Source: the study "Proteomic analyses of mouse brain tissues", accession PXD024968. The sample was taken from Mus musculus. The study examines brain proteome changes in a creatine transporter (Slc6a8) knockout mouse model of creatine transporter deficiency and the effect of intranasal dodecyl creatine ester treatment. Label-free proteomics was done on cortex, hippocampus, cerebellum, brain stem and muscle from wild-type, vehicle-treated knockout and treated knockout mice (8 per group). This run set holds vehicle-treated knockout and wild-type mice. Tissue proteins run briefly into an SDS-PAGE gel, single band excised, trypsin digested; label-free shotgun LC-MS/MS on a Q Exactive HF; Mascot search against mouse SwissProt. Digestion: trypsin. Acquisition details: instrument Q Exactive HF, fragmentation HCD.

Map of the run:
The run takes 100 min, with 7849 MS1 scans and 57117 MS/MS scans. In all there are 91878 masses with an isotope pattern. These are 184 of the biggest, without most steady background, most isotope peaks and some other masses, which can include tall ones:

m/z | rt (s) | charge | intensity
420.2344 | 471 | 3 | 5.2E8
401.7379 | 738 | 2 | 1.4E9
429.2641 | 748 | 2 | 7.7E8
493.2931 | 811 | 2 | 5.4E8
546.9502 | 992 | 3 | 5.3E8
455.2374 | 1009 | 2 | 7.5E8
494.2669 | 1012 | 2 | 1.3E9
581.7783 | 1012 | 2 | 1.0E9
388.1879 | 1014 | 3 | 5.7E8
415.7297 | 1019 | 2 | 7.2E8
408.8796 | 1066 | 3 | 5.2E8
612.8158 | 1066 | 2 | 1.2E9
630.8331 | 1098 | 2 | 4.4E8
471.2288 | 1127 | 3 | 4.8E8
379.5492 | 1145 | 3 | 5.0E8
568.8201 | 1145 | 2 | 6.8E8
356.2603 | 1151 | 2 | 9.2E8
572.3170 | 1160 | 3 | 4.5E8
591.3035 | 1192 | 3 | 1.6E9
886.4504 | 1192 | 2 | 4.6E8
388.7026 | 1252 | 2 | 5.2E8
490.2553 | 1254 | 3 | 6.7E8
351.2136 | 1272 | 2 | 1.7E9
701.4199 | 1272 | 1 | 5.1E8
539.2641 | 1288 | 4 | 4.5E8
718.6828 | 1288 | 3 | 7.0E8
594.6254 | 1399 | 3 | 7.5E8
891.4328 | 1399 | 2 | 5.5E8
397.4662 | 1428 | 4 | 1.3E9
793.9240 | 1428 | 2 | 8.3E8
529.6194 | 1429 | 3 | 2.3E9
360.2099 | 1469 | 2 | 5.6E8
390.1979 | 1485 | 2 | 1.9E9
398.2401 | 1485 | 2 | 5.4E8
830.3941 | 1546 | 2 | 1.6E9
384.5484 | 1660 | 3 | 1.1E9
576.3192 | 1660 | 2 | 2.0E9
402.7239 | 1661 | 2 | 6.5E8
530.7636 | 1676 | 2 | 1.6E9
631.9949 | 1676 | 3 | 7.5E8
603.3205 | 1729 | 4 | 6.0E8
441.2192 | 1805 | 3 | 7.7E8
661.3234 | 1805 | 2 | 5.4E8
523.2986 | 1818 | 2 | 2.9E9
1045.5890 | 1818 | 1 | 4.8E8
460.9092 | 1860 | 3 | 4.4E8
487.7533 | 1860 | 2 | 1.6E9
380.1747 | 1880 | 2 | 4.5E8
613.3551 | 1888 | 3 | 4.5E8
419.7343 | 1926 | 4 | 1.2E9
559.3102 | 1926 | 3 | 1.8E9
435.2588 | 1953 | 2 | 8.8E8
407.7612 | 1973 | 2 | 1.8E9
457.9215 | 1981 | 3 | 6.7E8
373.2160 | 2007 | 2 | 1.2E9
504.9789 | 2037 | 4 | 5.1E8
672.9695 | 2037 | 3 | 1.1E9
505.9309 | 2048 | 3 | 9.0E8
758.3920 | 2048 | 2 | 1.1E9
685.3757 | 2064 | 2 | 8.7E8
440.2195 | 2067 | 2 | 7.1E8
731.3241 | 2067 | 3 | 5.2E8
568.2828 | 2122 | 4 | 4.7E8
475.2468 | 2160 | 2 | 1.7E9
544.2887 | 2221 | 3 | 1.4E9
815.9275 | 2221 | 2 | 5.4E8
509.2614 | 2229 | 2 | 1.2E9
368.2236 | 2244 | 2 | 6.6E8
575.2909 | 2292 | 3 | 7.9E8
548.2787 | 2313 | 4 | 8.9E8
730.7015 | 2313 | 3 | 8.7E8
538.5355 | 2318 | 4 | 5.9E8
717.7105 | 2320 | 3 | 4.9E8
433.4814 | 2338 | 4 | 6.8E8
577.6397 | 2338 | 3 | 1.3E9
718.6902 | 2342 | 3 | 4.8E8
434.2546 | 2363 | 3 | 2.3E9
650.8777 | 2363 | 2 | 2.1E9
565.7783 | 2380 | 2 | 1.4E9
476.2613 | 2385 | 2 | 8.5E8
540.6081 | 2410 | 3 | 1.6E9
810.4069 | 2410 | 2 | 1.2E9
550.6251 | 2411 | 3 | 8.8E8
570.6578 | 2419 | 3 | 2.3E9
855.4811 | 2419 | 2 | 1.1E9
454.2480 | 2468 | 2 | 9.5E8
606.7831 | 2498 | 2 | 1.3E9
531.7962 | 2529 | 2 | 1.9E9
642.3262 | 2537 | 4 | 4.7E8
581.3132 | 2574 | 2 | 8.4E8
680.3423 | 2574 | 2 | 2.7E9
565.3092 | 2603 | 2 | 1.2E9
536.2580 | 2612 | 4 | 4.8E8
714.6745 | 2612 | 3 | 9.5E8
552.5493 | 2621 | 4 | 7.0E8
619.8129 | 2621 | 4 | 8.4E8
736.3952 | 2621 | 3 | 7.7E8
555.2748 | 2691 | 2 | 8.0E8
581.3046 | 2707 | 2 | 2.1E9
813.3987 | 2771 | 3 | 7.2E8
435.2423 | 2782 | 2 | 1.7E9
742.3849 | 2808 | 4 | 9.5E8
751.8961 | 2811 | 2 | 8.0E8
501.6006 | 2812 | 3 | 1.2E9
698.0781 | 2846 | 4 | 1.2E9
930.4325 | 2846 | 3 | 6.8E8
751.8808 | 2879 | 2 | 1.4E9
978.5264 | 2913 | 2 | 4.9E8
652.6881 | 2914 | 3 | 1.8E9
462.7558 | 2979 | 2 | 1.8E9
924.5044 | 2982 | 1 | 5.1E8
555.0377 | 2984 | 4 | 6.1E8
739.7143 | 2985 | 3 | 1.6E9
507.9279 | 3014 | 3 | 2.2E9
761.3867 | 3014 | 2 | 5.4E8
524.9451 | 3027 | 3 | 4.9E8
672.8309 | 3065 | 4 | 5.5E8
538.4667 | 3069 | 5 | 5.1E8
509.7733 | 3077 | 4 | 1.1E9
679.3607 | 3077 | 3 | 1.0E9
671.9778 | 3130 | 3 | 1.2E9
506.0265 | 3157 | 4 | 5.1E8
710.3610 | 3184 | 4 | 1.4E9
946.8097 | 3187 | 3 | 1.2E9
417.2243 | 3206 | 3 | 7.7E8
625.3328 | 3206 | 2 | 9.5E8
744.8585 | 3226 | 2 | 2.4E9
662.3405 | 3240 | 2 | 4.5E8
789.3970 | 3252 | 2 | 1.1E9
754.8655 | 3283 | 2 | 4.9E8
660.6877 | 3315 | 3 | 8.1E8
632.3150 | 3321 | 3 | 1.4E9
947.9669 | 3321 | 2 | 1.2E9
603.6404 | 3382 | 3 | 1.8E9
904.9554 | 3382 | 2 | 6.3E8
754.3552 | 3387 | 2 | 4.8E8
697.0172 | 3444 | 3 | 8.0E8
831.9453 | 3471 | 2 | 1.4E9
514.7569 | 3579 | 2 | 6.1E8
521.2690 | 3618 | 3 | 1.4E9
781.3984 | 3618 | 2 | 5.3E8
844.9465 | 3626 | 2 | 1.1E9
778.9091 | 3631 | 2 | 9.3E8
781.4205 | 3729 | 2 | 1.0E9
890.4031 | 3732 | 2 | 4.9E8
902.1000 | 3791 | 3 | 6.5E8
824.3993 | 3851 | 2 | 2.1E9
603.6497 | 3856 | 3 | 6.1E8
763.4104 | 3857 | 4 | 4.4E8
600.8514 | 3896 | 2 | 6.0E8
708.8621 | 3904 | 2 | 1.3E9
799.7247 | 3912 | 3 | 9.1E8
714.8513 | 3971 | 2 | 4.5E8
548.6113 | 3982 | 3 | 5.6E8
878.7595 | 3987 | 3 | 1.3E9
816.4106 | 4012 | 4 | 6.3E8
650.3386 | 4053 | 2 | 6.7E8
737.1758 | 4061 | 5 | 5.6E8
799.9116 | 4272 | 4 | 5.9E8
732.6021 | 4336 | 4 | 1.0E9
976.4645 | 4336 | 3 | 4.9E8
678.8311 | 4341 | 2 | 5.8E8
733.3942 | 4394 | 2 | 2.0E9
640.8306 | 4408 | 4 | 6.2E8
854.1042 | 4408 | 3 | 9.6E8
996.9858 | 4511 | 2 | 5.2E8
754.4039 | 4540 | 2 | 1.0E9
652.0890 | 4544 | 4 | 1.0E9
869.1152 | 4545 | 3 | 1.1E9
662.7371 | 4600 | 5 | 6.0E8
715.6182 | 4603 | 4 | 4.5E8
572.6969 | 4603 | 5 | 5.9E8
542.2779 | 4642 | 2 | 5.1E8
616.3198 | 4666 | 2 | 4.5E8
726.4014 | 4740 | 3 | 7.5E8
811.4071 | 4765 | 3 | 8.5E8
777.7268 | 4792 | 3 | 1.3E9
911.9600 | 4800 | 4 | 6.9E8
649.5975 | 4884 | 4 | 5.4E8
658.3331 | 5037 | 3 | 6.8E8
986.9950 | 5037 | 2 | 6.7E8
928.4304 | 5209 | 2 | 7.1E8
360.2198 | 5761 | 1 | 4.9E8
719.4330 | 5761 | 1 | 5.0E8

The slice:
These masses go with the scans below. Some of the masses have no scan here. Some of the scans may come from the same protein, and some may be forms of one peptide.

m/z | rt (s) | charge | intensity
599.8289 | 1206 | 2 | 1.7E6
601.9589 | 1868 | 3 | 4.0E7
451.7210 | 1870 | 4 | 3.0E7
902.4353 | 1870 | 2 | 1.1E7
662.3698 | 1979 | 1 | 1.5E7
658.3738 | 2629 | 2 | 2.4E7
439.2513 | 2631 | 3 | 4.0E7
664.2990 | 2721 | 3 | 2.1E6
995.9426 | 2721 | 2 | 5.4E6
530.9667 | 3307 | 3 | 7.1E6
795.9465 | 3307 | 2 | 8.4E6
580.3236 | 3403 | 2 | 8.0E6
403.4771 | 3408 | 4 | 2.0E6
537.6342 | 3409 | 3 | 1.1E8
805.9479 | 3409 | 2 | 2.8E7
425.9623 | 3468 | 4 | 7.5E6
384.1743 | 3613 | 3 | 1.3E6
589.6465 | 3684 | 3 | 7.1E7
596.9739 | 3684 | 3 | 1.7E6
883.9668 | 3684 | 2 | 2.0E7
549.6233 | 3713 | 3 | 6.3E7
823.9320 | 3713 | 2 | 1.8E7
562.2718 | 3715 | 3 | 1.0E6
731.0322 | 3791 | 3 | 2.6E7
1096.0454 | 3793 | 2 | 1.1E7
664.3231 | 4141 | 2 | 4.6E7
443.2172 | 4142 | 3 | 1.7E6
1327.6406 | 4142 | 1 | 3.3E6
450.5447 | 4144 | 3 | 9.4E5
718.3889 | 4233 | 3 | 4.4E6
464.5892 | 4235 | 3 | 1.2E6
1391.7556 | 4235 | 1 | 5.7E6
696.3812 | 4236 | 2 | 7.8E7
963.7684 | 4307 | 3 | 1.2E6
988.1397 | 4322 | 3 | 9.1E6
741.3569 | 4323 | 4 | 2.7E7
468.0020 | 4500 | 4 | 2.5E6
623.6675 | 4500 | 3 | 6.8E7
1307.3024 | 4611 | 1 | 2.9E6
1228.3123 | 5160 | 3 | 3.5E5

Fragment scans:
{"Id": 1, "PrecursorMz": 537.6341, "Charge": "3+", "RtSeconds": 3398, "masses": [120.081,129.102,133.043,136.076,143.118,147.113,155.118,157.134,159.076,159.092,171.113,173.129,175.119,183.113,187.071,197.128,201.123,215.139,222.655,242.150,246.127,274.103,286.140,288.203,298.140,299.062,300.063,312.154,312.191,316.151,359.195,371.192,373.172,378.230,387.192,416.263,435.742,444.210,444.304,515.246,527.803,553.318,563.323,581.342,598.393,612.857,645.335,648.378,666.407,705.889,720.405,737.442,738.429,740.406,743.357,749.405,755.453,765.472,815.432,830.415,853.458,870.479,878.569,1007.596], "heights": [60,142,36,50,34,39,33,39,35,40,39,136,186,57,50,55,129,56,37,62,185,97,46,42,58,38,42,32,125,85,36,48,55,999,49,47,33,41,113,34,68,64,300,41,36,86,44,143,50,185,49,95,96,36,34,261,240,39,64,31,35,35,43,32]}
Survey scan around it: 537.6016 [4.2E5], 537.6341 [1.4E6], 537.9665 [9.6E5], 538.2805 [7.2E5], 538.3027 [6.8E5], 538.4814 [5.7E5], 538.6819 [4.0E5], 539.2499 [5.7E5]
Ion assignments: 175.119 is y1 +R, 444.304 is y3 +LR, 222.655 is y3^2, 755.453 is y6 +PVD, 378.230 is y6^2, 870.479 is y7 +D, 435.742 is y7^2, 527.803 is y9^2 +AL, 563.323 is y10^2 +A, 612.857 is y11^2 +V, 648.378 is y12^2 +A, 705.889 is y13^2 +D, 749.405 is y14^2 +S, 201.123 is b2 +IS, 316.151 is b3 +D, 387.192 is b4 +A, 737.442 is y6-18, 738.429 is y6-17, 853.458 is y7-17, 740.406 is y14-18^2, 183.113 is b2-18, 298.140 is b3-18, 173.129 is a2, 359.195 is a4, 143.118 is int. AV-28, 159.076 is int. DA-28, 171.113 is int. AV, 187.071 is int. DA, 197.128 is int. PV, 242.150 is int. AVA, 274.103 is int. SDA, 286.140 is int. DAV, 312.154 is int. DPV, 371.192 is int. AALD, 373.172 is int. SDAV, 581.342 is int. PVDLR
Call: ISDAVAALDPVDLRR
Chance of being right: 0.99
From: Myomesin 2 (Myom2, Q14BI5)

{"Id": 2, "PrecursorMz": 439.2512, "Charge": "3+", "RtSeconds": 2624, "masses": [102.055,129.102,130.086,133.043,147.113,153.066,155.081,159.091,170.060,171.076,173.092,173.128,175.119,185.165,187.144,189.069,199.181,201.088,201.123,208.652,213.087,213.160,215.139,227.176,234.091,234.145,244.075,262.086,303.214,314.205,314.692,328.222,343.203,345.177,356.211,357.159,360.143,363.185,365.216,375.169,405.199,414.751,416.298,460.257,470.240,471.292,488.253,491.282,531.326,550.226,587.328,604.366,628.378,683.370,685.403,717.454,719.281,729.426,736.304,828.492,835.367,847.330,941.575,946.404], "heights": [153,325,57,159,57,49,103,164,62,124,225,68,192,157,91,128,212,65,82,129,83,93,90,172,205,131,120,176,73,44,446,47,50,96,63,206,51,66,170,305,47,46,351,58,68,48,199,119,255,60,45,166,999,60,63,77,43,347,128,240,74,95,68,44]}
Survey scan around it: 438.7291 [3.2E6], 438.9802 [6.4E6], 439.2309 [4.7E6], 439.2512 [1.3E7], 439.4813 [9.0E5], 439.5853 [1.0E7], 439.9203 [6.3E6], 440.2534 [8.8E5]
Ion assignments: 175.119 is y1 +R, 303.214 is y2 +K, 416.298 is y3 +L, 208.652 is y3^2, 531.326 is y4 +D, 628.378 is y5 +P, 314.692 is y5^2, 729.426 is y6 +T, 365.216 is y6^2, 828.492 is y7 +V, 414.751 is y7^2, 941.575 is y8 +L, 471.292 is y8^2, 262.086 is b2 +C[Carbamidomethyl]T, 375.169 is b3 +L, 488.253 is b4 +L, 587.328 is b5 +V, 356.211 is y6-18^2, 244.075 is b2-18, 357.159 is b3-18, 470.240 is b4-18, 133.043 is a1, 234.091 is a2, 460.257 is a4, 173.128 is int. VT-28, 185.165 is int. LV-28, 187.144 is int. TL-28, 199.181 is int. LL-28, 201.123 is int. VT, 213.087 is int. PD, 213.160 is int. LV, 215.139 is int. TL, 227.176 is int. LL, 314.205 is int. LVT, 328.222 is int. TLL
Call: C[Carbamidomethyl]TLLVTPDLKR
Chance of being right: 0.99
From: Myomesin 2 (Myom2, Q14BI5)

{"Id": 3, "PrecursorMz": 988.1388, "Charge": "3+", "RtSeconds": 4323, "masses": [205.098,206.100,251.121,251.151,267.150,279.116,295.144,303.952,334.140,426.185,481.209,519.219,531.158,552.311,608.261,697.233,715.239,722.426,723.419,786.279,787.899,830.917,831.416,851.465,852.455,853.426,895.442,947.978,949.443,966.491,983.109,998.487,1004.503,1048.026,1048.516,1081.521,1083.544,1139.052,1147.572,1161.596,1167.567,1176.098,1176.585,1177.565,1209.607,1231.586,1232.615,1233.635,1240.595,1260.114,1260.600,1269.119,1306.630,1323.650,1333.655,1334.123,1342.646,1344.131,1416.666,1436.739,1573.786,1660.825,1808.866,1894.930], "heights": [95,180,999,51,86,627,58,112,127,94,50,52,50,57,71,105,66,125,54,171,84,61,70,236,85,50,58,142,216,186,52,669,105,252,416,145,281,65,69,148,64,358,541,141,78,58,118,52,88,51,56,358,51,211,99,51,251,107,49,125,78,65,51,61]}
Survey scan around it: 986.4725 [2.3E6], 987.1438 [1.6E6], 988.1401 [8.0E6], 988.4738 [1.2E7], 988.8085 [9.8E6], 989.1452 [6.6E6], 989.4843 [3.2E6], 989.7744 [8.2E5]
Ion assignments: 552.311 is y4, 722.426 is y6 +GL, 851.465 is y7 +E, 966.491 is y8 +D, 1081.521 is y9 +D, 1209.607 is y10 +K, 1323.650 is y11 +N, 1436.739 is y12 +L, 1573.786 is y13 +H, 1660.825 is y14 +S, 830.917 is y14^2, 1894.930 is y16 +SF, 947.978 is y16^2, 1004.503 is y17^2 +L, 1048.026 is y18^2 +S, 1083.544 is y19^2 +A, 1147.572 is y20^2 +Q, 1176.098 is y21^2 +G, 1240.595 is y22^2 +E, 1269.119 is y23^2 +G, 1342.646 is y24^2 +F, 279.116 is b2 +MF, 426.185 is b3 +F, 1306.630 is y11-17, 895.442 is y15-18^2, 1139.052 is y20-17^2, 1167.567 is y21-17^2, 1231.586 is y22-18^2, 1260.114 is y23-18^2, 1260.600 is y23-17^2, 1333.655 is y24-18^2, 1334.123 is y24-17^2, 251.121 is a2, 205.098 is int. FG, 251.151 is int. HL, 267.150 is int. FF-28, 295.144 is int. FF, 334.140 is int. FGE, 481.209 is int. FFGE, 831.416 is y14^2 M+1
Call: MFFGEGQASLSFSHLNKDDEGLYTLR
Chance of being right: 0.99
From: Myomesin 2 (Myom2, Q14BI5)

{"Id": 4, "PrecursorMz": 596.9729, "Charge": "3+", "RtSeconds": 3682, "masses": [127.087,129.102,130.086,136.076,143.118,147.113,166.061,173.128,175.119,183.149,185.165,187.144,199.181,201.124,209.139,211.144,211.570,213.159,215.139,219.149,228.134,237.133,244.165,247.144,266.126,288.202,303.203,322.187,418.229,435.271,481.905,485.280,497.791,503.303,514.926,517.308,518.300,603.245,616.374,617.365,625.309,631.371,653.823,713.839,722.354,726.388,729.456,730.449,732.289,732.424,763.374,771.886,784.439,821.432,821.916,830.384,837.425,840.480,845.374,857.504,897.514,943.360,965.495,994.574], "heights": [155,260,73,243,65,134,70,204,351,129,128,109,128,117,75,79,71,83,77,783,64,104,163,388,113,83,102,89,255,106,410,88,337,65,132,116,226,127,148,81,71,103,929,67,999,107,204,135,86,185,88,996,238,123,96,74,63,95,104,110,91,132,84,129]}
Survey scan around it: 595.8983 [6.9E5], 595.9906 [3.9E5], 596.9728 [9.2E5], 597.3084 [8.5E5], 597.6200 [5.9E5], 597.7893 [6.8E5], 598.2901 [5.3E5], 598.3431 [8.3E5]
Ion assignments: 175.119 is y1 +R, 322.187 is y2 +F, 435.271 is y3 +I, 726.388 is y5 +QY, 625.309 is y10^2, 653.823 is y11^2 +G, 722.354 is y12^2 +H, 481.905 is y12^3, 771.886 is y13^2 +V, 514.926 is y13^3, 247.144 is b2 +FV, 713.839 is y12-17^2, 763.374 is y13-17^2, 219.149 is a2, 187.144 is int. LT-28, 209.139 is int. VH-28, 215.139 is int. LT, 237.133 is int. VH, 136.076 is immonium Y
Call: FVVHGLTTGEQYIFR and a sodium ion in place of a proton (+21.982 Da), position not fixed by the fragments
Chance of being right: 0.90
From: Myomesin 2 (Myom2, Q14BI5)

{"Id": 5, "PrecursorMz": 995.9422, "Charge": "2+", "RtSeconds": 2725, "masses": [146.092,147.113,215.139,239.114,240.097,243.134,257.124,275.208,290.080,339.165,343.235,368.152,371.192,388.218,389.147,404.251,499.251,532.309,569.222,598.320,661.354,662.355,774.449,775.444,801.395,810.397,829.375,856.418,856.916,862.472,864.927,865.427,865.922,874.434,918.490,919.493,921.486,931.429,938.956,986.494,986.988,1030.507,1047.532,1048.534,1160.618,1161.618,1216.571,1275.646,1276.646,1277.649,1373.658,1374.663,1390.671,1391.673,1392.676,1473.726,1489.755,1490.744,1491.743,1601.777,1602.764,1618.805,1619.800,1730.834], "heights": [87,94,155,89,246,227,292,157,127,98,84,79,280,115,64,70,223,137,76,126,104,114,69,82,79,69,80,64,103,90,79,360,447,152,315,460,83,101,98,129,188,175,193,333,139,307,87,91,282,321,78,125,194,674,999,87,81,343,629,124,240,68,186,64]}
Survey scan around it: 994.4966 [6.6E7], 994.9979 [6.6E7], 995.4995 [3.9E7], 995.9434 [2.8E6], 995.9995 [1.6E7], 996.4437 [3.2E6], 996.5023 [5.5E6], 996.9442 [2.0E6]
Ion assignments: 147.113 is y1 +K, 343.235 is y3 +PV, 931.429 is y8, 1030.507 is y9 +V, 1216.571 is y10 +W, 1602.764 is y14, 290.080 is b2 +C[Carbamidomethyl]E, 389.147 is b3 +V
Call: C[Carbamidomethyl]EVGTNNWVQC[Carbamidomethyl]NDAPVK
Chance of being right: 0.90
From: Myomesin 2 (Myom2, Q14BI5)
Probable co-eluting peptide: LEQQVDDLEGSLEQEKK (2+, m/z 994.50): 243.134 is b2, 275.208 is y2, 371.192 is b3, 404.251 is y3, 499.251 is b4, 532.309 is y4, 598.320 is b5, 661.354 is y5, 918.490 is y8, 1047.532 is y9, 1160.618 is y10, 1275.646 is y11, 1390.671 is y12

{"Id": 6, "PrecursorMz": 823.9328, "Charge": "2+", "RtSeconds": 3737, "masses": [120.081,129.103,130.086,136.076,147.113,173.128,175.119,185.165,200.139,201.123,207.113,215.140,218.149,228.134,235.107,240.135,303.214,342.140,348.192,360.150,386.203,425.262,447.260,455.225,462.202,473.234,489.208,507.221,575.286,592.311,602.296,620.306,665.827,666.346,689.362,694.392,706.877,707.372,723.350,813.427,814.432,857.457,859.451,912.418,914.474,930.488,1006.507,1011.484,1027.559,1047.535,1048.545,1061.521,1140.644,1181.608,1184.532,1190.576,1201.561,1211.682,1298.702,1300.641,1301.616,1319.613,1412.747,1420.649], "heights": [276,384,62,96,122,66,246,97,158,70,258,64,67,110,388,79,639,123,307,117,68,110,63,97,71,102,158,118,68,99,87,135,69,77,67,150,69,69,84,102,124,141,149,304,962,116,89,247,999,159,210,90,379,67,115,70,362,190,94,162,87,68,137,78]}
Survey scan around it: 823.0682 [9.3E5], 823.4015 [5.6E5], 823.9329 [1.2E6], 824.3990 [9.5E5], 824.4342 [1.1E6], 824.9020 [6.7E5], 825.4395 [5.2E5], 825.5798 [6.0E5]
Ion assignments: 175.119 is y1 +R, 303.214 is y2 +K, 694.392 is y5 +YLD, 857.457 is y6 +Y, 914.474 is y7 +G, 1027.559 is y8 +I, 1140.644 is y9 +I, 1211.682 is y10 +A, 1298.702 is y11 +S, 1412.747 is y13 +GG, 706.877 is y13^2, 235.107 is b2 +FS, 507.221 is b6, 620.306 is b7 +I, 489.208 is b6-18, 602.296 is b7-18, 207.113 is a2, 592.311 is a7, 447.260 is int. IIGY, 120.081 is immonium F, 136.076 is immonium Y
Call: FSGGSAIIGYYLDKR
Chance of being right: 0.99
From: Myomesin 2 (Myom2, Q14BI5)

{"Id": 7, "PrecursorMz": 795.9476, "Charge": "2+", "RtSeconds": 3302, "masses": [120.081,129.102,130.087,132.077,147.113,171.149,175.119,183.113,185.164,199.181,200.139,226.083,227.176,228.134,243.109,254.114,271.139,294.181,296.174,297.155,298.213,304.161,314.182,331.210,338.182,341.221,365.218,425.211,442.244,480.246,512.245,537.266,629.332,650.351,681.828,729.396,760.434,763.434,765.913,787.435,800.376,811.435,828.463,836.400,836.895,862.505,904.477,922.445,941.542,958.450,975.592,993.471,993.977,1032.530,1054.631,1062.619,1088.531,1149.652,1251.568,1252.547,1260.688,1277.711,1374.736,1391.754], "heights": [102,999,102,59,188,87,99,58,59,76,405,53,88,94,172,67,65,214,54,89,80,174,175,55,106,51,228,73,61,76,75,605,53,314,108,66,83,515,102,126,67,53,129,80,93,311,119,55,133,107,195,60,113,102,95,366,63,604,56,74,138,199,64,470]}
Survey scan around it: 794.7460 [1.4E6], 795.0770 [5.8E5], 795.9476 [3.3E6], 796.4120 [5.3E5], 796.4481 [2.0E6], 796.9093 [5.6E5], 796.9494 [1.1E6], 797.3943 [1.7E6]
Ion assignments: 147.113 is y1 +K, 294.181 is y2 +F, 365.218 is y3 +A, 480.246 is y4 +D, 537.266 is y5 +G, 650.351 is y6 +I, 763.434 is y7 +L, 862.505 is y8 +V, 975.592 is y9 +L, 1062.619 is y10 +S, 1149.652 is y11 +S, 1277.711 is y12 +Q, 1391.754 is y13 +N, 760.434 is y14^2 +K, 200.139 is b2 +AK, 314.182 is b3 +N, 442.244 is b4 +Q, 729.396 is b7 +SSL, 828.463 is b8 +V, 941.542 is b9 +L, 1054.631 is b10 +I, 129.102 is y1-18, 130.087 is y1-17, 1260.688 is y12-17, 1374.736 is y13-17, 183.113 is b2-17, 296.174 is b3-18, 297.155 is b3-17, 425.211 is b4-17, 512.245 is b5-17, 811.435 is b8-17, 787.435 is precursor-17^2, 199.181 is int. LI-28, 227.176 is int. LI, 243.109 is int. NQ, 120.081 is immonium F
Call: AKNQSSLVLIGDAFK
Chance of being right: 0.99
From: Myomesin 2 (Myom2, Q14BI5)

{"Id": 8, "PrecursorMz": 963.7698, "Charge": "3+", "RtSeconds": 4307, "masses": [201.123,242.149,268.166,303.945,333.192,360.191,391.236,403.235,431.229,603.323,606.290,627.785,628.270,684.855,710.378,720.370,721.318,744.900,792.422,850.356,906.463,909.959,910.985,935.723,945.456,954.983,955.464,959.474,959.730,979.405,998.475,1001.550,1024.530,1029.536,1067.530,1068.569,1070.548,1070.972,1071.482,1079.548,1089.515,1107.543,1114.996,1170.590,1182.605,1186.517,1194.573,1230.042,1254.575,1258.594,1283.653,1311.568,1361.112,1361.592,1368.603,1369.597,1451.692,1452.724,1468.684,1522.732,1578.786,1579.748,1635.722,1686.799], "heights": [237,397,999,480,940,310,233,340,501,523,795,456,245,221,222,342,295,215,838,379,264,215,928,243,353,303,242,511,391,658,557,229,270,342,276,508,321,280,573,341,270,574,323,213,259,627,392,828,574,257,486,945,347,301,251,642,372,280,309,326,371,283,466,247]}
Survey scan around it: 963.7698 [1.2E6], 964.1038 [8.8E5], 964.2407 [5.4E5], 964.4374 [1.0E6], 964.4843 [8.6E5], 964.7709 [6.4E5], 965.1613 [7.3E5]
Ion assignments: none
Call: not identified

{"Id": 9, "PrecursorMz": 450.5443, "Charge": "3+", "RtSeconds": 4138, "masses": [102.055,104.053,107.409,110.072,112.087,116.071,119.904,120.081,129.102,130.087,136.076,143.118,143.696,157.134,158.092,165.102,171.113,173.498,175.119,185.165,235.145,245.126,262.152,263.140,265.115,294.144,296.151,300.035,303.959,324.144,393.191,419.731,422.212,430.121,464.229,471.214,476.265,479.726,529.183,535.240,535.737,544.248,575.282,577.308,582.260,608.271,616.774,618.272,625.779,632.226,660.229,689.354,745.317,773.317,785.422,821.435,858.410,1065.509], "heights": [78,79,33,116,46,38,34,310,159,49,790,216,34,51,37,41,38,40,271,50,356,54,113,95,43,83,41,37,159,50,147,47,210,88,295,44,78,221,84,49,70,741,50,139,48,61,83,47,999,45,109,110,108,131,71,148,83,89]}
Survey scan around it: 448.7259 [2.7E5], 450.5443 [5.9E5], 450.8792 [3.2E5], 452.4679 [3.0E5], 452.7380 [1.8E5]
Ion assignments: 175.119 is y1 +R, 262.152 is y2 +S, 393.191 is y3 +M, 464.229 is y4 +A, 577.308 is y5 +L, 821.435 is y7 +MI, 479.726 is y8^2 +D[Cation:Na], 544.248 is y9^2 +E, 625.779 is y10^2 +Y, 263.140 is b2 +VY, 529.183 is b4 +ED[Cation:Na], 660.229 is b5 +M, 773.317 is b6 +I, 158.092 is y1-17, 471.214 is y8-17^2, 535.240 is y9-18^2, 535.737 is y9-17^2, 616.774 is y10-18^2, 245.126 is b2-18, 235.145 is a2, 745.317 is a6, 430.121 is int. YED[Cation:Na], 102.055 is immonium E, 104.053 is immonium M, 112.087 is immonium R-17, 136.076 is immonium Y
Call: VYEDMILAMSR + a sodium ion in place of a proton (+21.982 Da) (site open)
Chance of being right: 0.90
From: Myomesin 2 (Myom2, Q14BI5)

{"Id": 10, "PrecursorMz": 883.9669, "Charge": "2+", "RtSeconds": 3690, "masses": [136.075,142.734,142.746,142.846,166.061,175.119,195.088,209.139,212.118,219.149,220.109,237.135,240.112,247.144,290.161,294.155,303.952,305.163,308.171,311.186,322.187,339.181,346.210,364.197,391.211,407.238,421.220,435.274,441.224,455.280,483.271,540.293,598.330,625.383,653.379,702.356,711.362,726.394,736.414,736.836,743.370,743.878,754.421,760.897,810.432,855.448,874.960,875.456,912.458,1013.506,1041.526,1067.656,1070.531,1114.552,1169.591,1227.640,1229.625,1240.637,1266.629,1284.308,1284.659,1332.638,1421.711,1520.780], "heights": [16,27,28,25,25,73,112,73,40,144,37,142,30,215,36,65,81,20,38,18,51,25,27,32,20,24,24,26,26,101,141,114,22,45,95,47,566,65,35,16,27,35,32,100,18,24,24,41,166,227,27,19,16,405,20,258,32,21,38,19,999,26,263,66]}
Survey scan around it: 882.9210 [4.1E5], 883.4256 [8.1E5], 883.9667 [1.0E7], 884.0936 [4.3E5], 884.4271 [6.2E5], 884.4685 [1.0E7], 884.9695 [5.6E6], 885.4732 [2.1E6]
Compared with scan 4, the neutral mass is about 21.98 Da lighter. The peaks in common include that scan's b2, y1, y2, y3 and y5. Shifted by that mass, divided by the ion's charge: scan 4's y12^2 to 711.362, y13^2 to 760.897.
Ion assignments: 175.119 is y1 +R, 322.187 is y2 +F, 435.274 is y3 +I, 598.330 is y4 +Y, 726.394 is y5 +Q, 855.448 is y6 +E, 912.458 is y7 +G, 1013.506 is y8 +T, 1114.552 is y9 +T, 1227.640 is y10 +L, 1284.659 is y11 +G, 1421.711 is y12 +H, 711.362 is y12^2, 1520.780 is y13 +V, 760.897 is y13^2, 810.432 is y14^2 +V, 247.144 is b2 +FV, 346.210 is b3 +V, 483.271 is b4 +H, 540.293 is b5 +G, 653.379 is b6 +L, 754.421 is b7 +T, 1041.526 is b10 +TGE, 1169.591 is b11 +Q, 1332.638 is b12 +Y, 305.163 is y2-17, 1266.629 is y11-18, 702.356 is y12-18^2, 736.414 is b7-18, 219.149 is a2, 625.383 is a6, 874.960 is precursor-18^2, 875.456 is precursor-17^2, 195.088 is int. HG, 209.139 is int. VH-28, 237.135 is int. VH, 294.155 is int. VHG, 308.171 is int. HGL, 407.238 is int. VHGL, 136.075 is immonium Y
Call: FVVHGLTTGEQYIFR
Chance of being right: 0.99
From: Myomesin 2 (Myom2, Q14BI5)

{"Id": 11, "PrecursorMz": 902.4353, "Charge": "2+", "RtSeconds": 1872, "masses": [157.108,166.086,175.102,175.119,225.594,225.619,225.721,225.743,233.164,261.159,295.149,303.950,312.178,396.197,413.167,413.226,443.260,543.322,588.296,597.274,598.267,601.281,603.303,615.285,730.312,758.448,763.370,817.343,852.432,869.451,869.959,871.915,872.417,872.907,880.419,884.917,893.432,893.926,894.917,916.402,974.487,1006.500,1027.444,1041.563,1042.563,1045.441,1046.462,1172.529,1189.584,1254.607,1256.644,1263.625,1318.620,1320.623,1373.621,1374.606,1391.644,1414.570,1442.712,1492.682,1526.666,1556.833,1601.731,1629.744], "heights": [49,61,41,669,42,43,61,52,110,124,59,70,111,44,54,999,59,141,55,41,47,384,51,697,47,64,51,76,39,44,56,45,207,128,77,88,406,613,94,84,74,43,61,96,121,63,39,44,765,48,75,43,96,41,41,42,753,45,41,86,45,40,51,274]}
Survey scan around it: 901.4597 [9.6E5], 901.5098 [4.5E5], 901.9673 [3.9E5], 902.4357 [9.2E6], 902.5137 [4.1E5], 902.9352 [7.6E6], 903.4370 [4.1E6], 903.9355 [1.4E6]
Ion assignments: 175.119 is y1 +R, 312.178 is y2 +H, 413.226 is y3 +T, 615.285 is y5 +SD, 730.312 is y6 +D, 817.343 is y7 +S, 916.402 is y8 +V, 601.281 is y10^2 +RE, 261.159 is b2 +FI, 1189.584 is b10, 1391.644 is b12 +SD, 1492.682 is b13 +T, 1629.744 is b14 +H, 157.108 is y1-18, 295.149 is y2-17, 396.197 is y3-17, 597.274 is y5-18, 1027.444 is y9-18, 1373.621 is b12-18, 1374.606 is b12-17, 233.164 is a2, 893.432 is precursor-18^2, 893.926 is precursor-17^2
Call: FIINDREVSDSDTHR
Chance of being right: 0.99
From: Myomesin 2 (Myom2, Q14BI5)

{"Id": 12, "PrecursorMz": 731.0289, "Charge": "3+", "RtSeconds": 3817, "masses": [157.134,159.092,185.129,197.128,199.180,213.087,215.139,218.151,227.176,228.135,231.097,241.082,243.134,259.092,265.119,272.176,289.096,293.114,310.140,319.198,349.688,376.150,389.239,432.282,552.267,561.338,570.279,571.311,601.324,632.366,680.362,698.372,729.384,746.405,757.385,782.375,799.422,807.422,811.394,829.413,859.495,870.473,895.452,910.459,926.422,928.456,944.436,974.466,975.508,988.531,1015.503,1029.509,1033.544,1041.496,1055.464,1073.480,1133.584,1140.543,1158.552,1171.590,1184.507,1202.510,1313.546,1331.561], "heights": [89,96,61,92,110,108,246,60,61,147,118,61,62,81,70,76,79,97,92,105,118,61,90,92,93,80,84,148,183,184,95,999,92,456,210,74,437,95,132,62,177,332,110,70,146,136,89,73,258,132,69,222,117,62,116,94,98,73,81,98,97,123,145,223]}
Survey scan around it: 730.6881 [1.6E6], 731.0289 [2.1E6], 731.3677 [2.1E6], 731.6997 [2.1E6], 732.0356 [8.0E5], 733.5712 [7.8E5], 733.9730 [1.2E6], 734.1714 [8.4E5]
Ion assignments: 389.239 is y3 +LEK, 601.324 is y5 +PD, 698.372 is y6 +P, 349.688 is y6^2, 799.422 is y7 +T, 928.456 is y8 +E, 1029.509 is y9 +T, 1158.552 is y10 +E, 757.385 is b6, 870.473 is b7 +L, 1033.544 is b8 +Y, 680.362 is y6-18, 910.459 is y8-18, 1140.543 is y10-18, 272.176 is a2, 310.140 is int. PPD, 552.267 is int. PPDLE, 159.092 is immonium W
Call: WLKDDVLYETETPPDLEK
Chance of being right: 0.99
From: Myomesin 2 (Myom2, Q14BI5)
Probable co-eluting peptide: GGLVGTPAPFSIDTK (2+, m/z 730.40): 228.135 is b3, 807.422 is y7, 975.508 is y9, 1133.584 is y11

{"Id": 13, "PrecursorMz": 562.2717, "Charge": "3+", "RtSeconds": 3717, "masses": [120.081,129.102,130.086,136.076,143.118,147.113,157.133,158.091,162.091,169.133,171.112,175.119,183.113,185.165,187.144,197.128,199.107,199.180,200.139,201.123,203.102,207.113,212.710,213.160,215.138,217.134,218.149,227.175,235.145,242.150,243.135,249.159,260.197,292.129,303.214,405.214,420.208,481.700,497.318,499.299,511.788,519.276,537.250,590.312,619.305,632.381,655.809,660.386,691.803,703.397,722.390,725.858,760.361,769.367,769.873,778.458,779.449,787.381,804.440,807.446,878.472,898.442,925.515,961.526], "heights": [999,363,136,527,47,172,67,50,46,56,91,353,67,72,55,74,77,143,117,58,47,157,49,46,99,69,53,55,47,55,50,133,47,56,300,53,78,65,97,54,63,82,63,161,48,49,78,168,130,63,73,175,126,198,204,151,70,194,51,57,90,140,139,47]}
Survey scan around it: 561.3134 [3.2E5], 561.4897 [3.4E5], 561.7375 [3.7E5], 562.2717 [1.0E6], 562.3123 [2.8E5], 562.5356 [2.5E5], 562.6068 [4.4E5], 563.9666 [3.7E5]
Ion assignments: 175.119 is y1 +R, 303.214 is y2 +K, 725.858 is y13^2, 769.367 is y14^2 +S, 292.129 is b3 +FSG, 158.091 is y1-17, 760.361 is y14-18^2, 207.113 is a2, 120.081 is immonium F, 136.076 is immonium Y, 769.873 is y14^2 M+1
Call: FSGGSAIIGYYLDKR, carrying a calcium ion in place of two protons (+37.947 Da) at an undetermined site
Chance of being right: 0.35
Other candidates: another sequence or form - 0.65
From: Myomesin 2 (Myom2, Q14BI5), if the peptide is right

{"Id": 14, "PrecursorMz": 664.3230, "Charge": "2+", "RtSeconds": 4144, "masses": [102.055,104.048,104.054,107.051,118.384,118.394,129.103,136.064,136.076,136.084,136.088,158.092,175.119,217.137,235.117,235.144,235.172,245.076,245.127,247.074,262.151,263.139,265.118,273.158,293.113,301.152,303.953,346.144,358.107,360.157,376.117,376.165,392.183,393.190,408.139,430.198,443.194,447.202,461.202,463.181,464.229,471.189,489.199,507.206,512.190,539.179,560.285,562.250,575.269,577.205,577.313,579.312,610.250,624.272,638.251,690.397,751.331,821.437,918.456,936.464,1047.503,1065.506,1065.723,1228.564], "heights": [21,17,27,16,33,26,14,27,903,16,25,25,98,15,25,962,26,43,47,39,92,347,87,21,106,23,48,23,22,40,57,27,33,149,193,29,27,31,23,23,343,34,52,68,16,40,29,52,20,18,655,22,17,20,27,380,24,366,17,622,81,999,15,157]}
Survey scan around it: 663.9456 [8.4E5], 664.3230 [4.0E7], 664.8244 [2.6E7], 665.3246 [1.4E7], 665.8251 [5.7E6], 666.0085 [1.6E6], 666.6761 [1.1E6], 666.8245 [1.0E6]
Relative to scan 9, the neutral mass is about 21.98 Da lighter. The peaks in common include scan 9's b2, y1, y2, y3, y4, y5 and y7. Shifted by that mass: that scan's b4 to 507.206, b5 to 638.251, b6 to 751.331.
Ion assignments: 175.119 is y1 +R, 262.151 is y2 +S, 393.190 is y3 +M, 464.229 is y4 +A, 577.313 is y5 +L, 690.397 is y6 +I, 821.437 is y7 +M, 936.464 is y8 +D, 1065.506 is y9 +E, 1228.564 is y10 +Y, 263.139 is b2 +VY, 392.183 is b3 +E, 507.206 is b4 +D, 638.251 is b5 +M, 751.331 is b6 +I, 158.092 is y1-17, 376.165 is y3-17, 447.202 is y4-17, 560.285 is y5-17, 918.456 is y8-18, 1047.503 is y9-18, 245.127 is b2-18, 489.199 is b4-18, 235.144 is a2, 610.250 is a5, 245.076 is int. ED, 247.074 is int. DM, 265.118 is int. YE-28, 293.113 is int. YE, 358.107 is int. EDM-18, 360.157 is int. DMI, 376.117 is int. EDM, 408.139 is int. YED, 539.179 is int. YEDM, 102.055 is immonium E, 104.054 is immonium M, 136.076 is immonium Y
Call: VYEDMILAMSR
Chance of being right: 0.99
From: Myomesin 2 (Myom2, Q14BI5)

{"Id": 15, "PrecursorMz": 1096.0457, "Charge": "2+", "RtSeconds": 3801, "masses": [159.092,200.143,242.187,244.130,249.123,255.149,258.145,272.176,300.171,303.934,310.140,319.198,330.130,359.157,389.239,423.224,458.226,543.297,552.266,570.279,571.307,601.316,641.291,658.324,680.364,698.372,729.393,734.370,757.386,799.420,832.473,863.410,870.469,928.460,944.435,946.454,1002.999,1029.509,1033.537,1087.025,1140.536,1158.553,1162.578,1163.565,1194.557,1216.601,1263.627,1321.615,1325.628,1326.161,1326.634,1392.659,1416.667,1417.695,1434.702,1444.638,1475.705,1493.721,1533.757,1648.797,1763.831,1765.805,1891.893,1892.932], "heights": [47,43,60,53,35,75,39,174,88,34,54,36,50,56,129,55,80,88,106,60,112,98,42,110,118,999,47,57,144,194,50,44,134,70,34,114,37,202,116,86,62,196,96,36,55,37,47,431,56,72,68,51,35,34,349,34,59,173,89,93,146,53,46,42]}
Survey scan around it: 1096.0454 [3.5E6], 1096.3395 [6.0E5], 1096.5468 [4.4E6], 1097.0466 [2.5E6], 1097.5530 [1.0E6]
The same neutral mass as scan 12, in a different charge state and at about the same time. Recurring here: scan 12's b8, y3, y5, y6, y7, y8, y9 and y10.
Ion assignments: 389.239 is y3 +LEK, 601.316 is y5 +PD, 698.372 is y6 +P, 799.420 is y7 +T, 928.460 is y8 +E, 1029.509 is y9 +T, 1158.553 is y10 +E, 1321.615 is y11 +Y, 1434.702 is y12 +L, 1533.757 is y13 +V, 1648.797 is y14 +D, 1763.831 is y15 +D, 1891.893 is y16 +K, 946.454 is y16^2, 1002.999 is y17^2 +L, 300.171 is b2 +WL, 543.297 is b4 +KD, 658.324 is b5 +D, 757.386 is b6 +V, 870.469 is b7 +L, 1033.537 is b8 +Y, 1162.578 is b9 +E, 1263.627 is b10 +T, 1392.659 is b11 +E, 1493.721 is b12 +T, 258.145 is y2-18, 680.364 is y6-18, 1140.536 is y10-18, 641.291 is b5-17, 1475.705 is b12-18, 272.176 is a2, 729.393 is a6, 1087.025 is precursor-18^2, 242.187 is int. LK, 244.130 is int. KD, 310.140 is int. PPD, 330.130 is int. DDV, 359.157 is int. KDD, 423.224 is int. PPDL, 458.226 is int. KDDV, 552.266 is int. PPDLE, 159.092 is immonium W
Call: WLKDDVLYETETPPDLEK
Chance of being right: 0.99
From: Myomesin 2 (Myom2, Q14BI5)

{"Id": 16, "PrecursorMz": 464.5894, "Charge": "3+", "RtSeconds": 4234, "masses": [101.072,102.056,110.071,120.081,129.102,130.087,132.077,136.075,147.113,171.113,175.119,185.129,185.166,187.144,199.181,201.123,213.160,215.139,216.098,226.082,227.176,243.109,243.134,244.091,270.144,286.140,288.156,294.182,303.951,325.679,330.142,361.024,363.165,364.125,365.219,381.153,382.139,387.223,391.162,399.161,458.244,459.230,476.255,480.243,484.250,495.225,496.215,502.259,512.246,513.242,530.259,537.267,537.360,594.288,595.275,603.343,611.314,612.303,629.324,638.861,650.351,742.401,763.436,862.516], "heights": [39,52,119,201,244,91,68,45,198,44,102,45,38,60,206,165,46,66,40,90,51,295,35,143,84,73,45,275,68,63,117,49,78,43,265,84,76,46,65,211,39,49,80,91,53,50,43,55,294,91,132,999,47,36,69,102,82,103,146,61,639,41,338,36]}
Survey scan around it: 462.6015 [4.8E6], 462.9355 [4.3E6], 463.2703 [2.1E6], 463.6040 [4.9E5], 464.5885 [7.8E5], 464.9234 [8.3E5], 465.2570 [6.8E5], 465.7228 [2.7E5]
Relative to scan 7, this peptide measures about 199.13 Da lighter. Shared peaks include that scan's y1, y2, y3, y4, y5, y6 and y7. Shifted by that mass: scan 7's b4 to 243.109 (b2 here), b7 to 530.259 (b5 here), b8 to 629.324 (b6 here).
Ion assignments: 147.113 is y1 +K, 294.182 is y2 +F, 365.219 is y3 +A, 480.243 is y4 +D, 537.267 is y5 +G, 650.351 is y6 +I, 325.679 is y6^2, 763.436 is y7 +L, 243.109 is b2 +NQ, 330.142 is b3 +S, 530.259 is b5 +SL, 629.324 is b6 +V, 129.102 is y1-18, 130.087 is y1-17, 226.082 is b2-17, 399.161 is b4-18, 512.246 is b5-18, 611.314 is b6-18, 612.303 is b6-17, 502.259 is a5, 171.113 is int. IG, 185.166 is int. LV-28, 199.181 is int. LI-28, 201.123 is int. SL, 213.160 is int. LV, 216.098 is int. QS, 227.176 is int. LI, 244.091 is int. GDA, 270.144 is int. SSL-18, 286.140 is int. IGD, 288.156 is int. SSL, 387.223 is int. SSLV, 391.162 is int. GDAF, 101.072 is immonium Q, 120.081 is immonium F
Call: NQSSLVLIGDAFK
Chance of being right: 0.99
From: Myomesin 2 (Myom2, Q14BI5)

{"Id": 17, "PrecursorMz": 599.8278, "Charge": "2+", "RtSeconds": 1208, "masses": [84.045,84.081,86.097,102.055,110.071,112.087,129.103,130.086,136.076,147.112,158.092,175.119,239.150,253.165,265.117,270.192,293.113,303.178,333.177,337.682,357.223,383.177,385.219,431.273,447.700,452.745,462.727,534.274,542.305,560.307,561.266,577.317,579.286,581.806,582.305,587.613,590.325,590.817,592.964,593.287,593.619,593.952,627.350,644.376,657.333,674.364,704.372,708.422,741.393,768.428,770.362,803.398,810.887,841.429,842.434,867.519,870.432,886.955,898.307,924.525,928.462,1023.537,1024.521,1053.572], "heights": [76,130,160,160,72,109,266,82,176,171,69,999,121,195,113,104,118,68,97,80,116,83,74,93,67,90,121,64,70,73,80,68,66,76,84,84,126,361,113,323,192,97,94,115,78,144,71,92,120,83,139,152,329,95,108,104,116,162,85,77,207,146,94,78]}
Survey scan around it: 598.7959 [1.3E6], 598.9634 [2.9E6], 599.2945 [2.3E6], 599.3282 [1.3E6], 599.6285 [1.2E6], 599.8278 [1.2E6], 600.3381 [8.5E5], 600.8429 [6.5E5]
Ion assignments: 175.119 is y1 +R, 704.372 is y5, 841.429 is y6 +H, 928.462 is y7 +S, 270.192 is b2 +LR, 357.223 is b3 +S, 708.422 is b6 +HTI, 1023.537 is b8 +WE, 158.092 is y1-17, 534.274 is y8-17^2, 253.165 is b2-17, 577.317 is b5-18, 590.325 is precursor-18^2, 590.817 is precursor-17^2, 84.045 is immonium E-18, 86.097 is immonium L/I, 102.055 is immonium E, 110.071 is immonium H, 112.087 is immonium R-17, 842.434 is y6 M+1
Call: LRSHTIWER picked at isotope +1
Chance of being right: 0.99
From: Myomesin 2 (Myom2, Q14BI5)

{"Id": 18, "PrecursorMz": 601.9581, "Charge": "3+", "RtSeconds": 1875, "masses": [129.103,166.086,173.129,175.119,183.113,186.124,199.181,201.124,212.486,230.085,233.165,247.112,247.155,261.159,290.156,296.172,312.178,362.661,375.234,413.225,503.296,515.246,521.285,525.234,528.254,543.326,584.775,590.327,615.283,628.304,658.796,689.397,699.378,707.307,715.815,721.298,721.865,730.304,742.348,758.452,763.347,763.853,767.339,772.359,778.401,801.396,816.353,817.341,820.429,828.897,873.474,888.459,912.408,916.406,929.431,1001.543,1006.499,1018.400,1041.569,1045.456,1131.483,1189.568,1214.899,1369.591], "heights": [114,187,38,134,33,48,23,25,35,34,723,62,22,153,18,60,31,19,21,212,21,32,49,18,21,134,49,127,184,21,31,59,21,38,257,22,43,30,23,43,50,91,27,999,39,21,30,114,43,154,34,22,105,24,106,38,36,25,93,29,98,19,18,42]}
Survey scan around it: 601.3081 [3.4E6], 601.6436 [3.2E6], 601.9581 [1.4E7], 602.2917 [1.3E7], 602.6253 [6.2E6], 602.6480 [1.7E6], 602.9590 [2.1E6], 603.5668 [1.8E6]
The same neutral mass as scan 11, in a different charge state and at about the same time. Shared peaks include scan 11's b10, y1, y2, y3, y5, y6, y7 and y8.
Ion assignments: 175.119 is y1 +R, 312.178 is y2 +H, 413.225 is y3 +T, 528.254 is y4 +D, 615.283 is y5 +S, 730.304 is y6 +D, 817.341 is y7 +S, 916.406 is y8 +V, 1045.456 is y9 +E, 658.796 is y11^2 +DR, 715.815 is y12^2 +N, 772.359 is y13^2 +I, 828.897 is y14^2 +I, 261.159 is b2 +FI, 888.459 is b7, 1189.568 is b10 +VSD, 707.307 is y12-17^2, 763.347 is y13-18^2, 763.853 is y13-17^2, 233.165 is a2
Call: FIINDREVSDSDTHR
Chance of being right: 0.99
From: Myomesin 2 (Myom2, Q14BI5)

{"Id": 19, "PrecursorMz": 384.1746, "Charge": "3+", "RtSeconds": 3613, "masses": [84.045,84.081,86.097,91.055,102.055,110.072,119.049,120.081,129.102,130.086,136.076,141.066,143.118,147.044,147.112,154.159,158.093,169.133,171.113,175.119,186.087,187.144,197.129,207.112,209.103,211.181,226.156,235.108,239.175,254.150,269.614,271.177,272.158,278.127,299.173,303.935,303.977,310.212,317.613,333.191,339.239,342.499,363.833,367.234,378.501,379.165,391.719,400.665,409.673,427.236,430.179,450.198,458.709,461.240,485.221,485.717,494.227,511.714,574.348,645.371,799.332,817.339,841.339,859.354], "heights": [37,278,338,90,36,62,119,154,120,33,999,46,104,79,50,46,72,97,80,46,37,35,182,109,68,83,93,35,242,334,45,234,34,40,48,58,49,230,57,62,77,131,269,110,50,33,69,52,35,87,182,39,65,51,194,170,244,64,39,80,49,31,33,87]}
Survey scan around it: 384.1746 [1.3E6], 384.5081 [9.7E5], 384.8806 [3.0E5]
Ion assignments: 147.112 is y1 +K, 817.339 is y7, 458.709 is y8^2 +V, 494.227 is y9^2 +A, 235.108 is b2 +YA, 129.102 is y1-18, 130.086 is y1-17, 799.332 is y7-18, 400.665 is y7-17^2, 450.198 is y8-17^2, 485.221 is y9-18^2, 485.717 is y9-17^2, 207.112 is a2, 378.501 is precursor-17^3, 84.045 is immonium E-18, 84.081 is immonium K-17, 86.097 is immonium L/I, 102.055 is immonium E, 120.081 is immonium F, 136.076 is immonium Y
Call: YAVFDLAEGK with a calcium ion in place of two protons (+37.947 Da) (unlocalised)
Chance of being right: 0.35
Other candidates: another sequence or form - 0.65
From: Myomesin 2 (Myom2, Q14BI5), if the peptide is right

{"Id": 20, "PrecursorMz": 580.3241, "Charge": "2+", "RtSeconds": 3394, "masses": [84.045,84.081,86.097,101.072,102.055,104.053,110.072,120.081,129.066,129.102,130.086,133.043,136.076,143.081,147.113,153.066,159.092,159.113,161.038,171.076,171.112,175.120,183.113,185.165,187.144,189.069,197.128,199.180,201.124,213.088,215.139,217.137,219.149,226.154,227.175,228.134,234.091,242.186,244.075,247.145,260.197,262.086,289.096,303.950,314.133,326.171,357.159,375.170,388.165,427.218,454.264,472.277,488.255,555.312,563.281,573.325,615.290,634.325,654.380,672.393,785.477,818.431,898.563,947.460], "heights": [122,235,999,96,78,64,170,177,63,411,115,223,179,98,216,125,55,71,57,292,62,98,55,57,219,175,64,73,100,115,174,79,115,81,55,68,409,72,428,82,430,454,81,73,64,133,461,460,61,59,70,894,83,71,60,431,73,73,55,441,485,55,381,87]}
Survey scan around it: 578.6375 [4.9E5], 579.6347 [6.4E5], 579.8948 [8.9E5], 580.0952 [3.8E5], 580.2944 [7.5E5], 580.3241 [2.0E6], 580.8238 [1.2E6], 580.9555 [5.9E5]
Compared with scan 2, this peptide measures about 156.10 Da lighter. The peaks in common include that scan's b2, b3 and b4. Moved by the same mass: scan 2's y2 to 147.113 (y1 here), y3 to 260.197 (y2 here), y5 to 472.277 (y4 here), y6 to 573.325 (y5 here), y7 to 672.393 (y6 here).
Ion assignments: 147.113 is y1 +K, 260.197 is y2 +L, 472.277 is y4 +PD, 573.325 is y5 +T, 672.393 is y6 +V, 785.477 is y7 +L, 898.563 is y8 +L, 262.086 is b2 +C[Carbamidomethyl]T, 375.170 is b3 +L, 488.255 is b4 +L, 129.102 is y1-18, 130.086 is y1-17, 242.186 is y2-18, 454.264 is y4-18, 555.312 is y5-18, 654.380 is y6-18, 244.075 is b2-18, 357.159 is b3-18, 133.043 is a1, 234.091 is a2, 183.113 is int. VT-18, 187.144 is int. TL-28, 197.128 is int. TL-18, 199.180 is int. LL-28, 201.124 is int. VT, 213.088 is int. PD, 215.139 is int. TL, 227.175 is int. LL, 314.133 is int. TPD, 326.171 is int. PDL, 427.218 is int. TPDL, 84.081 is immonium K-17, 86.097 is immonium L/I
Call: C[Carbamidomethyl]TLLVTPDLK
Chance of being right: 0.99
From: Myomesin 2 (Myom2, Q14BI5)

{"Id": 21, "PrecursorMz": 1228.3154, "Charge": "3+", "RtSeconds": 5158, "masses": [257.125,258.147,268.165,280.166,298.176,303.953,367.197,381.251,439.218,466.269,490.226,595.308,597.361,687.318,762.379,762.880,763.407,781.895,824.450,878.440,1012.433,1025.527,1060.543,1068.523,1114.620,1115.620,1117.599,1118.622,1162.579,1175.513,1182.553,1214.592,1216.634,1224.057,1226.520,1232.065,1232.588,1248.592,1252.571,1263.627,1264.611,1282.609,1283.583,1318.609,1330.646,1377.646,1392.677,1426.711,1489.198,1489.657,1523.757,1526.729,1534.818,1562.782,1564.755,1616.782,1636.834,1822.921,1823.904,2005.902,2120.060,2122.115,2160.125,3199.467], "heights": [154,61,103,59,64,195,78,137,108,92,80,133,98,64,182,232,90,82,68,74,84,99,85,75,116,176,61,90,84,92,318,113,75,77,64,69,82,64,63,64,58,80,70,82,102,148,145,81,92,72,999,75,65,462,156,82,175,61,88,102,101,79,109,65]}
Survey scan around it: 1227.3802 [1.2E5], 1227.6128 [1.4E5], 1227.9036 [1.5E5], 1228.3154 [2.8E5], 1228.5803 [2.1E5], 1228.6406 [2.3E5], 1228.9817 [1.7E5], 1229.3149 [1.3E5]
Ion assignments: 1025.527 is y8, 1162.579 is y9 +H, 1263.627 is y10 +T, 1426.711 is y11 +Y, 1523.757 is y12 +P, 762.379 is y12^2, 1636.834 is y13 +I, 1822.921 is y15 +SV, 1060.543 is y18^2 +PLS, 1012.433 is b9, 1182.553 is b11 +GL, 1392.677 is b13 +PI, 1562.782 is b15 +GL, 781.895 is b15^2, 258.147 is y2-18, 268.165 is int. GLP, 280.166 is int. PLS-18, 298.176 is int. PLS, 381.251 is int. GLPI, 490.226 is int. FDVQ, 597.361 is int. PLSSVI, 762.880 is y12^2 M+1
Call: GEEEPFHSVGLPIGLPLSSVIPYTHFDVQFLEK picked at isotope +1
Chance of being right: 0.90
From: Myomesin 2 (Myom2, Q14BI5)

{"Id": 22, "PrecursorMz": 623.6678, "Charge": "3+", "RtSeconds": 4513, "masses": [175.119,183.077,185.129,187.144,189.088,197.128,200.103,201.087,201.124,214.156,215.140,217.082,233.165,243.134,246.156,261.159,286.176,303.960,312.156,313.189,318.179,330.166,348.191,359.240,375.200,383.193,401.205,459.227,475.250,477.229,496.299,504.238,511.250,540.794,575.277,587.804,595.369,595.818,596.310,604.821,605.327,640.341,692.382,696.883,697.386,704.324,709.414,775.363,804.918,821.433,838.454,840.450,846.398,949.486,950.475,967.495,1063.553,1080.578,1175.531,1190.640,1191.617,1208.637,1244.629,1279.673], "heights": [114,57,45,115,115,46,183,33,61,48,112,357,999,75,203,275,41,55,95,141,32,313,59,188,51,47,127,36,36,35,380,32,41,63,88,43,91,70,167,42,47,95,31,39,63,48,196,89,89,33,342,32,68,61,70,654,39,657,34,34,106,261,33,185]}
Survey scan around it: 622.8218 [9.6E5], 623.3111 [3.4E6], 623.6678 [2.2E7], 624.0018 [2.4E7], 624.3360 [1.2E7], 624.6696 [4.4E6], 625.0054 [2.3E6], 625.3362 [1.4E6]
Ion assignments: 175.119 is y1 +R, 246.156 is y2 +A, 359.240 is y3 +L, 496.299 is y4 +H, 595.369 is y5 +V, 709.414 is y6 +N, 838.454 is y7 +E, 967.495 is y8 +E, 1080.578 is y9 +L, 540.794 is y9^2, 1208.637 is y10 +Q, 604.821 is y10^2, 1279.673 is y11 +A, 640.341 is y11^2, 696.883 is y12^2 +L, 804.918 is y14^2 +SE, 261.159 is b2 +FL, 348.191 is b3 +S, 477.229 is b4 +E, 692.382 is y6-17, 821.433 is y7-17, 949.486 is y8-18, 950.475 is y8-17, 475.250 is y8-18^2, 1063.553 is y9-17, 1191.617 is y10-17, 595.818 is y10-18^2, 596.310 is y10-17^2, 459.227 is b4-18, 233.165 is a2, 185.129 is int. LA, 189.088 is int. SE-28, 200.103 is int. AQ, 201.124 is int. LS, 215.140 is int. EL-28, 217.082 is int. SE, 243.134 is int. EL, 312.156 is int. LSE-18, 313.189 is int. LAQ, 330.166 is int. LSE, 401.205 is int. SELA, 605.327 is y10^2 M+1, 697.386 is y12^2 M+1
Call: FLSELAQLEENVHLAR
Chance of being right: 0.99
From: Myomesin 2 (Myom2, Q14BI5)

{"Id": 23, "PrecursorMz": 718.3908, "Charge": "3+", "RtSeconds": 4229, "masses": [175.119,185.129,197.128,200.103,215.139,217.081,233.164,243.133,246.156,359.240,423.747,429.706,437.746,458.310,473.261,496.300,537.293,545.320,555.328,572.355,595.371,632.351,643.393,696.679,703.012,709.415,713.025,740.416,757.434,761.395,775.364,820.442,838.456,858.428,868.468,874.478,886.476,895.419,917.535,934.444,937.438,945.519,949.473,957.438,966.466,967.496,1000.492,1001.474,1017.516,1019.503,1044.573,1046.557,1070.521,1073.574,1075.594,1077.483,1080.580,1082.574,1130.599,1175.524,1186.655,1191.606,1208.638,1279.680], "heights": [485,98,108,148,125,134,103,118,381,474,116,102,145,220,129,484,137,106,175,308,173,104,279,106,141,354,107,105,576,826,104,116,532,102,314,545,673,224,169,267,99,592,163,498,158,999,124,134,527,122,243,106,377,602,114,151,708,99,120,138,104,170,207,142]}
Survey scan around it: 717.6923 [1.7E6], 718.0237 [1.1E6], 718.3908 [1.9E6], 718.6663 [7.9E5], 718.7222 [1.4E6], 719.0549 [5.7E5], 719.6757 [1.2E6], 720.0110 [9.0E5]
Relative to scan 22, this peptide measures about 284.17 Da heavier. The peaks in common include scan 22's y4, y5, y6, y7, y8, y9, y10 and y11. Moved by the same mass: that scan's b2 to 545.320 (b4 here), b3 to 632.351 (b5 here), b4 to 761.395 (b6 here).
Ion assignments: 175.119 is y1 +R, 246.156 is y2 +A, 359.240 is y3 +L, 496.300 is y4 +H, 595.371 is y5 +V, 709.415 is y6 +N, 838.456 is y7 +E, 967.496 is y8 +E, 1080.580 is y9 +L, 1208.638 is y10 +Q, 1279.680 is y11 +A, 545.320 is b4, 632.351 is b5 +S, 761.395 is b6 +E, 874.478 is b7 +L, 437.746 is b7^2, 945.519 is b8 +A, 473.261 is b8^2, 1073.574 is b9 +Q, 537.293 is b9^2, 1186.655 is b10 +L, 820.442 is y7-18, 1191.606 is y10-17, 185.129 is int. LA, 200.103 is int. AQ, 215.139 is int. EL-28, 217.081 is int. SE, 243.133 is int. EL
Call: QRFLSELAQLEENVHLAR
Chance of being right: 0.99
From: Myomesin 2 (Myom2, Q14BI5)

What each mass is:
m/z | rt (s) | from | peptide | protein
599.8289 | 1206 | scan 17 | LRSHTIWER picked at isotope +1 | Myom2
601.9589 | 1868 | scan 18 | FIINDREVSDSDTHR | Myom2
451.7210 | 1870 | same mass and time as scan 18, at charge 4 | FIINDREVSDSDTHR | Myom2
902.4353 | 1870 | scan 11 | FIINDREVSDSDTHR | Myom2
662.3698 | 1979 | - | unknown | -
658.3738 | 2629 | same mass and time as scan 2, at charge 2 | C[Carbamidomethyl]TLLVTPDLKR | Myom2
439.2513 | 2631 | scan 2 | C[Carbamidomethyl]TLLVTPDLKR | Myom2
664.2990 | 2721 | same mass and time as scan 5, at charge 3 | C[Carbamidomethyl]EVGTNNWVQC[Carbamidomethyl]NDAPVK | Myom2
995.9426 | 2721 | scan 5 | C[Carbamidomethyl]EVGTNNWVQC[Carbamidomethyl]NDAPVK | Myom2
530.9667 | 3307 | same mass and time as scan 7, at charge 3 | AKNQSSLVLIGDAFK | Myom2
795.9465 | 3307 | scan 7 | AKNQSSLVLIGDAFK | Myom2
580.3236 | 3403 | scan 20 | C[Carbamidomethyl]TLLVTPDLK | Myom2
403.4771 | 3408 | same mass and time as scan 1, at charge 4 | ISDAVAALDPVDLRR | Myom2
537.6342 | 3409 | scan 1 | ISDAVAALDPVDLRR | Myom2
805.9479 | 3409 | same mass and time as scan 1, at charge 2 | ISDAVAALDPVDLRR | Myom2
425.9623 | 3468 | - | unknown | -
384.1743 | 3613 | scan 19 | YAVFDLAEGK with a calcium ion in place of two protons (+37.947 Da) (unlocalised) (only a guess) | Myom2, if the peptide is right
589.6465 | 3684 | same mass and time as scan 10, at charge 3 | FVVHGLTTGEQYIFR | Myom2
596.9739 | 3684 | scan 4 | FVVHGLTTGEQYIFR with a sodium ion in place of a proton (+21.982 Da) (unlocalised) | Myom2
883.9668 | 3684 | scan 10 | FVVHGLTTGEQYIFR | Myom2
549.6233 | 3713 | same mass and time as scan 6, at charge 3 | FSGGSAIIGYYLDKR | Myom2
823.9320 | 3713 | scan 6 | FSGGSAIIGYYLDKR | Myom2
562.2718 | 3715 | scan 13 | FSGGSAIIGYYLDKR and a calcium ion in place of two protons (+37.947 Da), position not fixed by the fragments (only a guess) | Myom2, if the peptide is right
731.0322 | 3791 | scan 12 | WLKDDVLYETETPPDLEK | Myom2
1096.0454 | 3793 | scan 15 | WLKDDVLYETETPPDLEK | Myom2
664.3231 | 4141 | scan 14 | VYEDMILAMSR | Myom2
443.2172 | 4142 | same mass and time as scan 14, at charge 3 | VYEDMILAMSR | Myom2
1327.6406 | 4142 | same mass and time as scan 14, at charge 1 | VYEDMILAMSR | Myom2
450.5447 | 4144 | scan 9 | VYEDMILAMSR + a sodium ion in place of a proton (+21.982 Da) (site open) | Myom2
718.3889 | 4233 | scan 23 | QRFLSELAQLEENVHLAR | Myom2
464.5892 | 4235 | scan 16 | NQSSLVLIGDAFK | Myom2
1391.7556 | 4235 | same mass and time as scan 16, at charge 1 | NQSSLVLIGDAFK | Myom2
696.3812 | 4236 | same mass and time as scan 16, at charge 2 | NQSSLVLIGDAFK | Myom2
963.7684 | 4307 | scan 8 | unknown | -
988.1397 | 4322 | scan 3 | MFFGEGQASLSFSHLNKDDEGLYTLR | Myom2
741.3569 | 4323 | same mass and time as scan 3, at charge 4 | MFFGEGQASLSFSHLNKDDEGLYTLR | Myom2
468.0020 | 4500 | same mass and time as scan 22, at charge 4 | FLSELAQLEENVHLAR | Myom2
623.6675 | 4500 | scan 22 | FLSELAQLEENVHLAR | Myom2
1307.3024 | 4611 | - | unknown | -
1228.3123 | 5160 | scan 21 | GEEEPFHSVGLPIGLPLSSVIPYTHFDVQFLEK picked at isotope +1 | Myom2

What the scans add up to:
- Scans 1, 2, 3, 4, 5, 6, 7, 9, 10, 11, 12, 14, 15, 16, 17, 18, 20, 21, 22 and 23: 16 peptides of Myomesin 2 (Myom2, Q14BI5). These scans cover residues 102-119, 160-168, 251-283, 299-309, 331-356, 422-438, 471-485, 669-683, 736-750, 1049-1063, 1097-1111, 1163-1180 and 1219-1229 of its 1463 residues. Scans 13 and 19 may belong here too.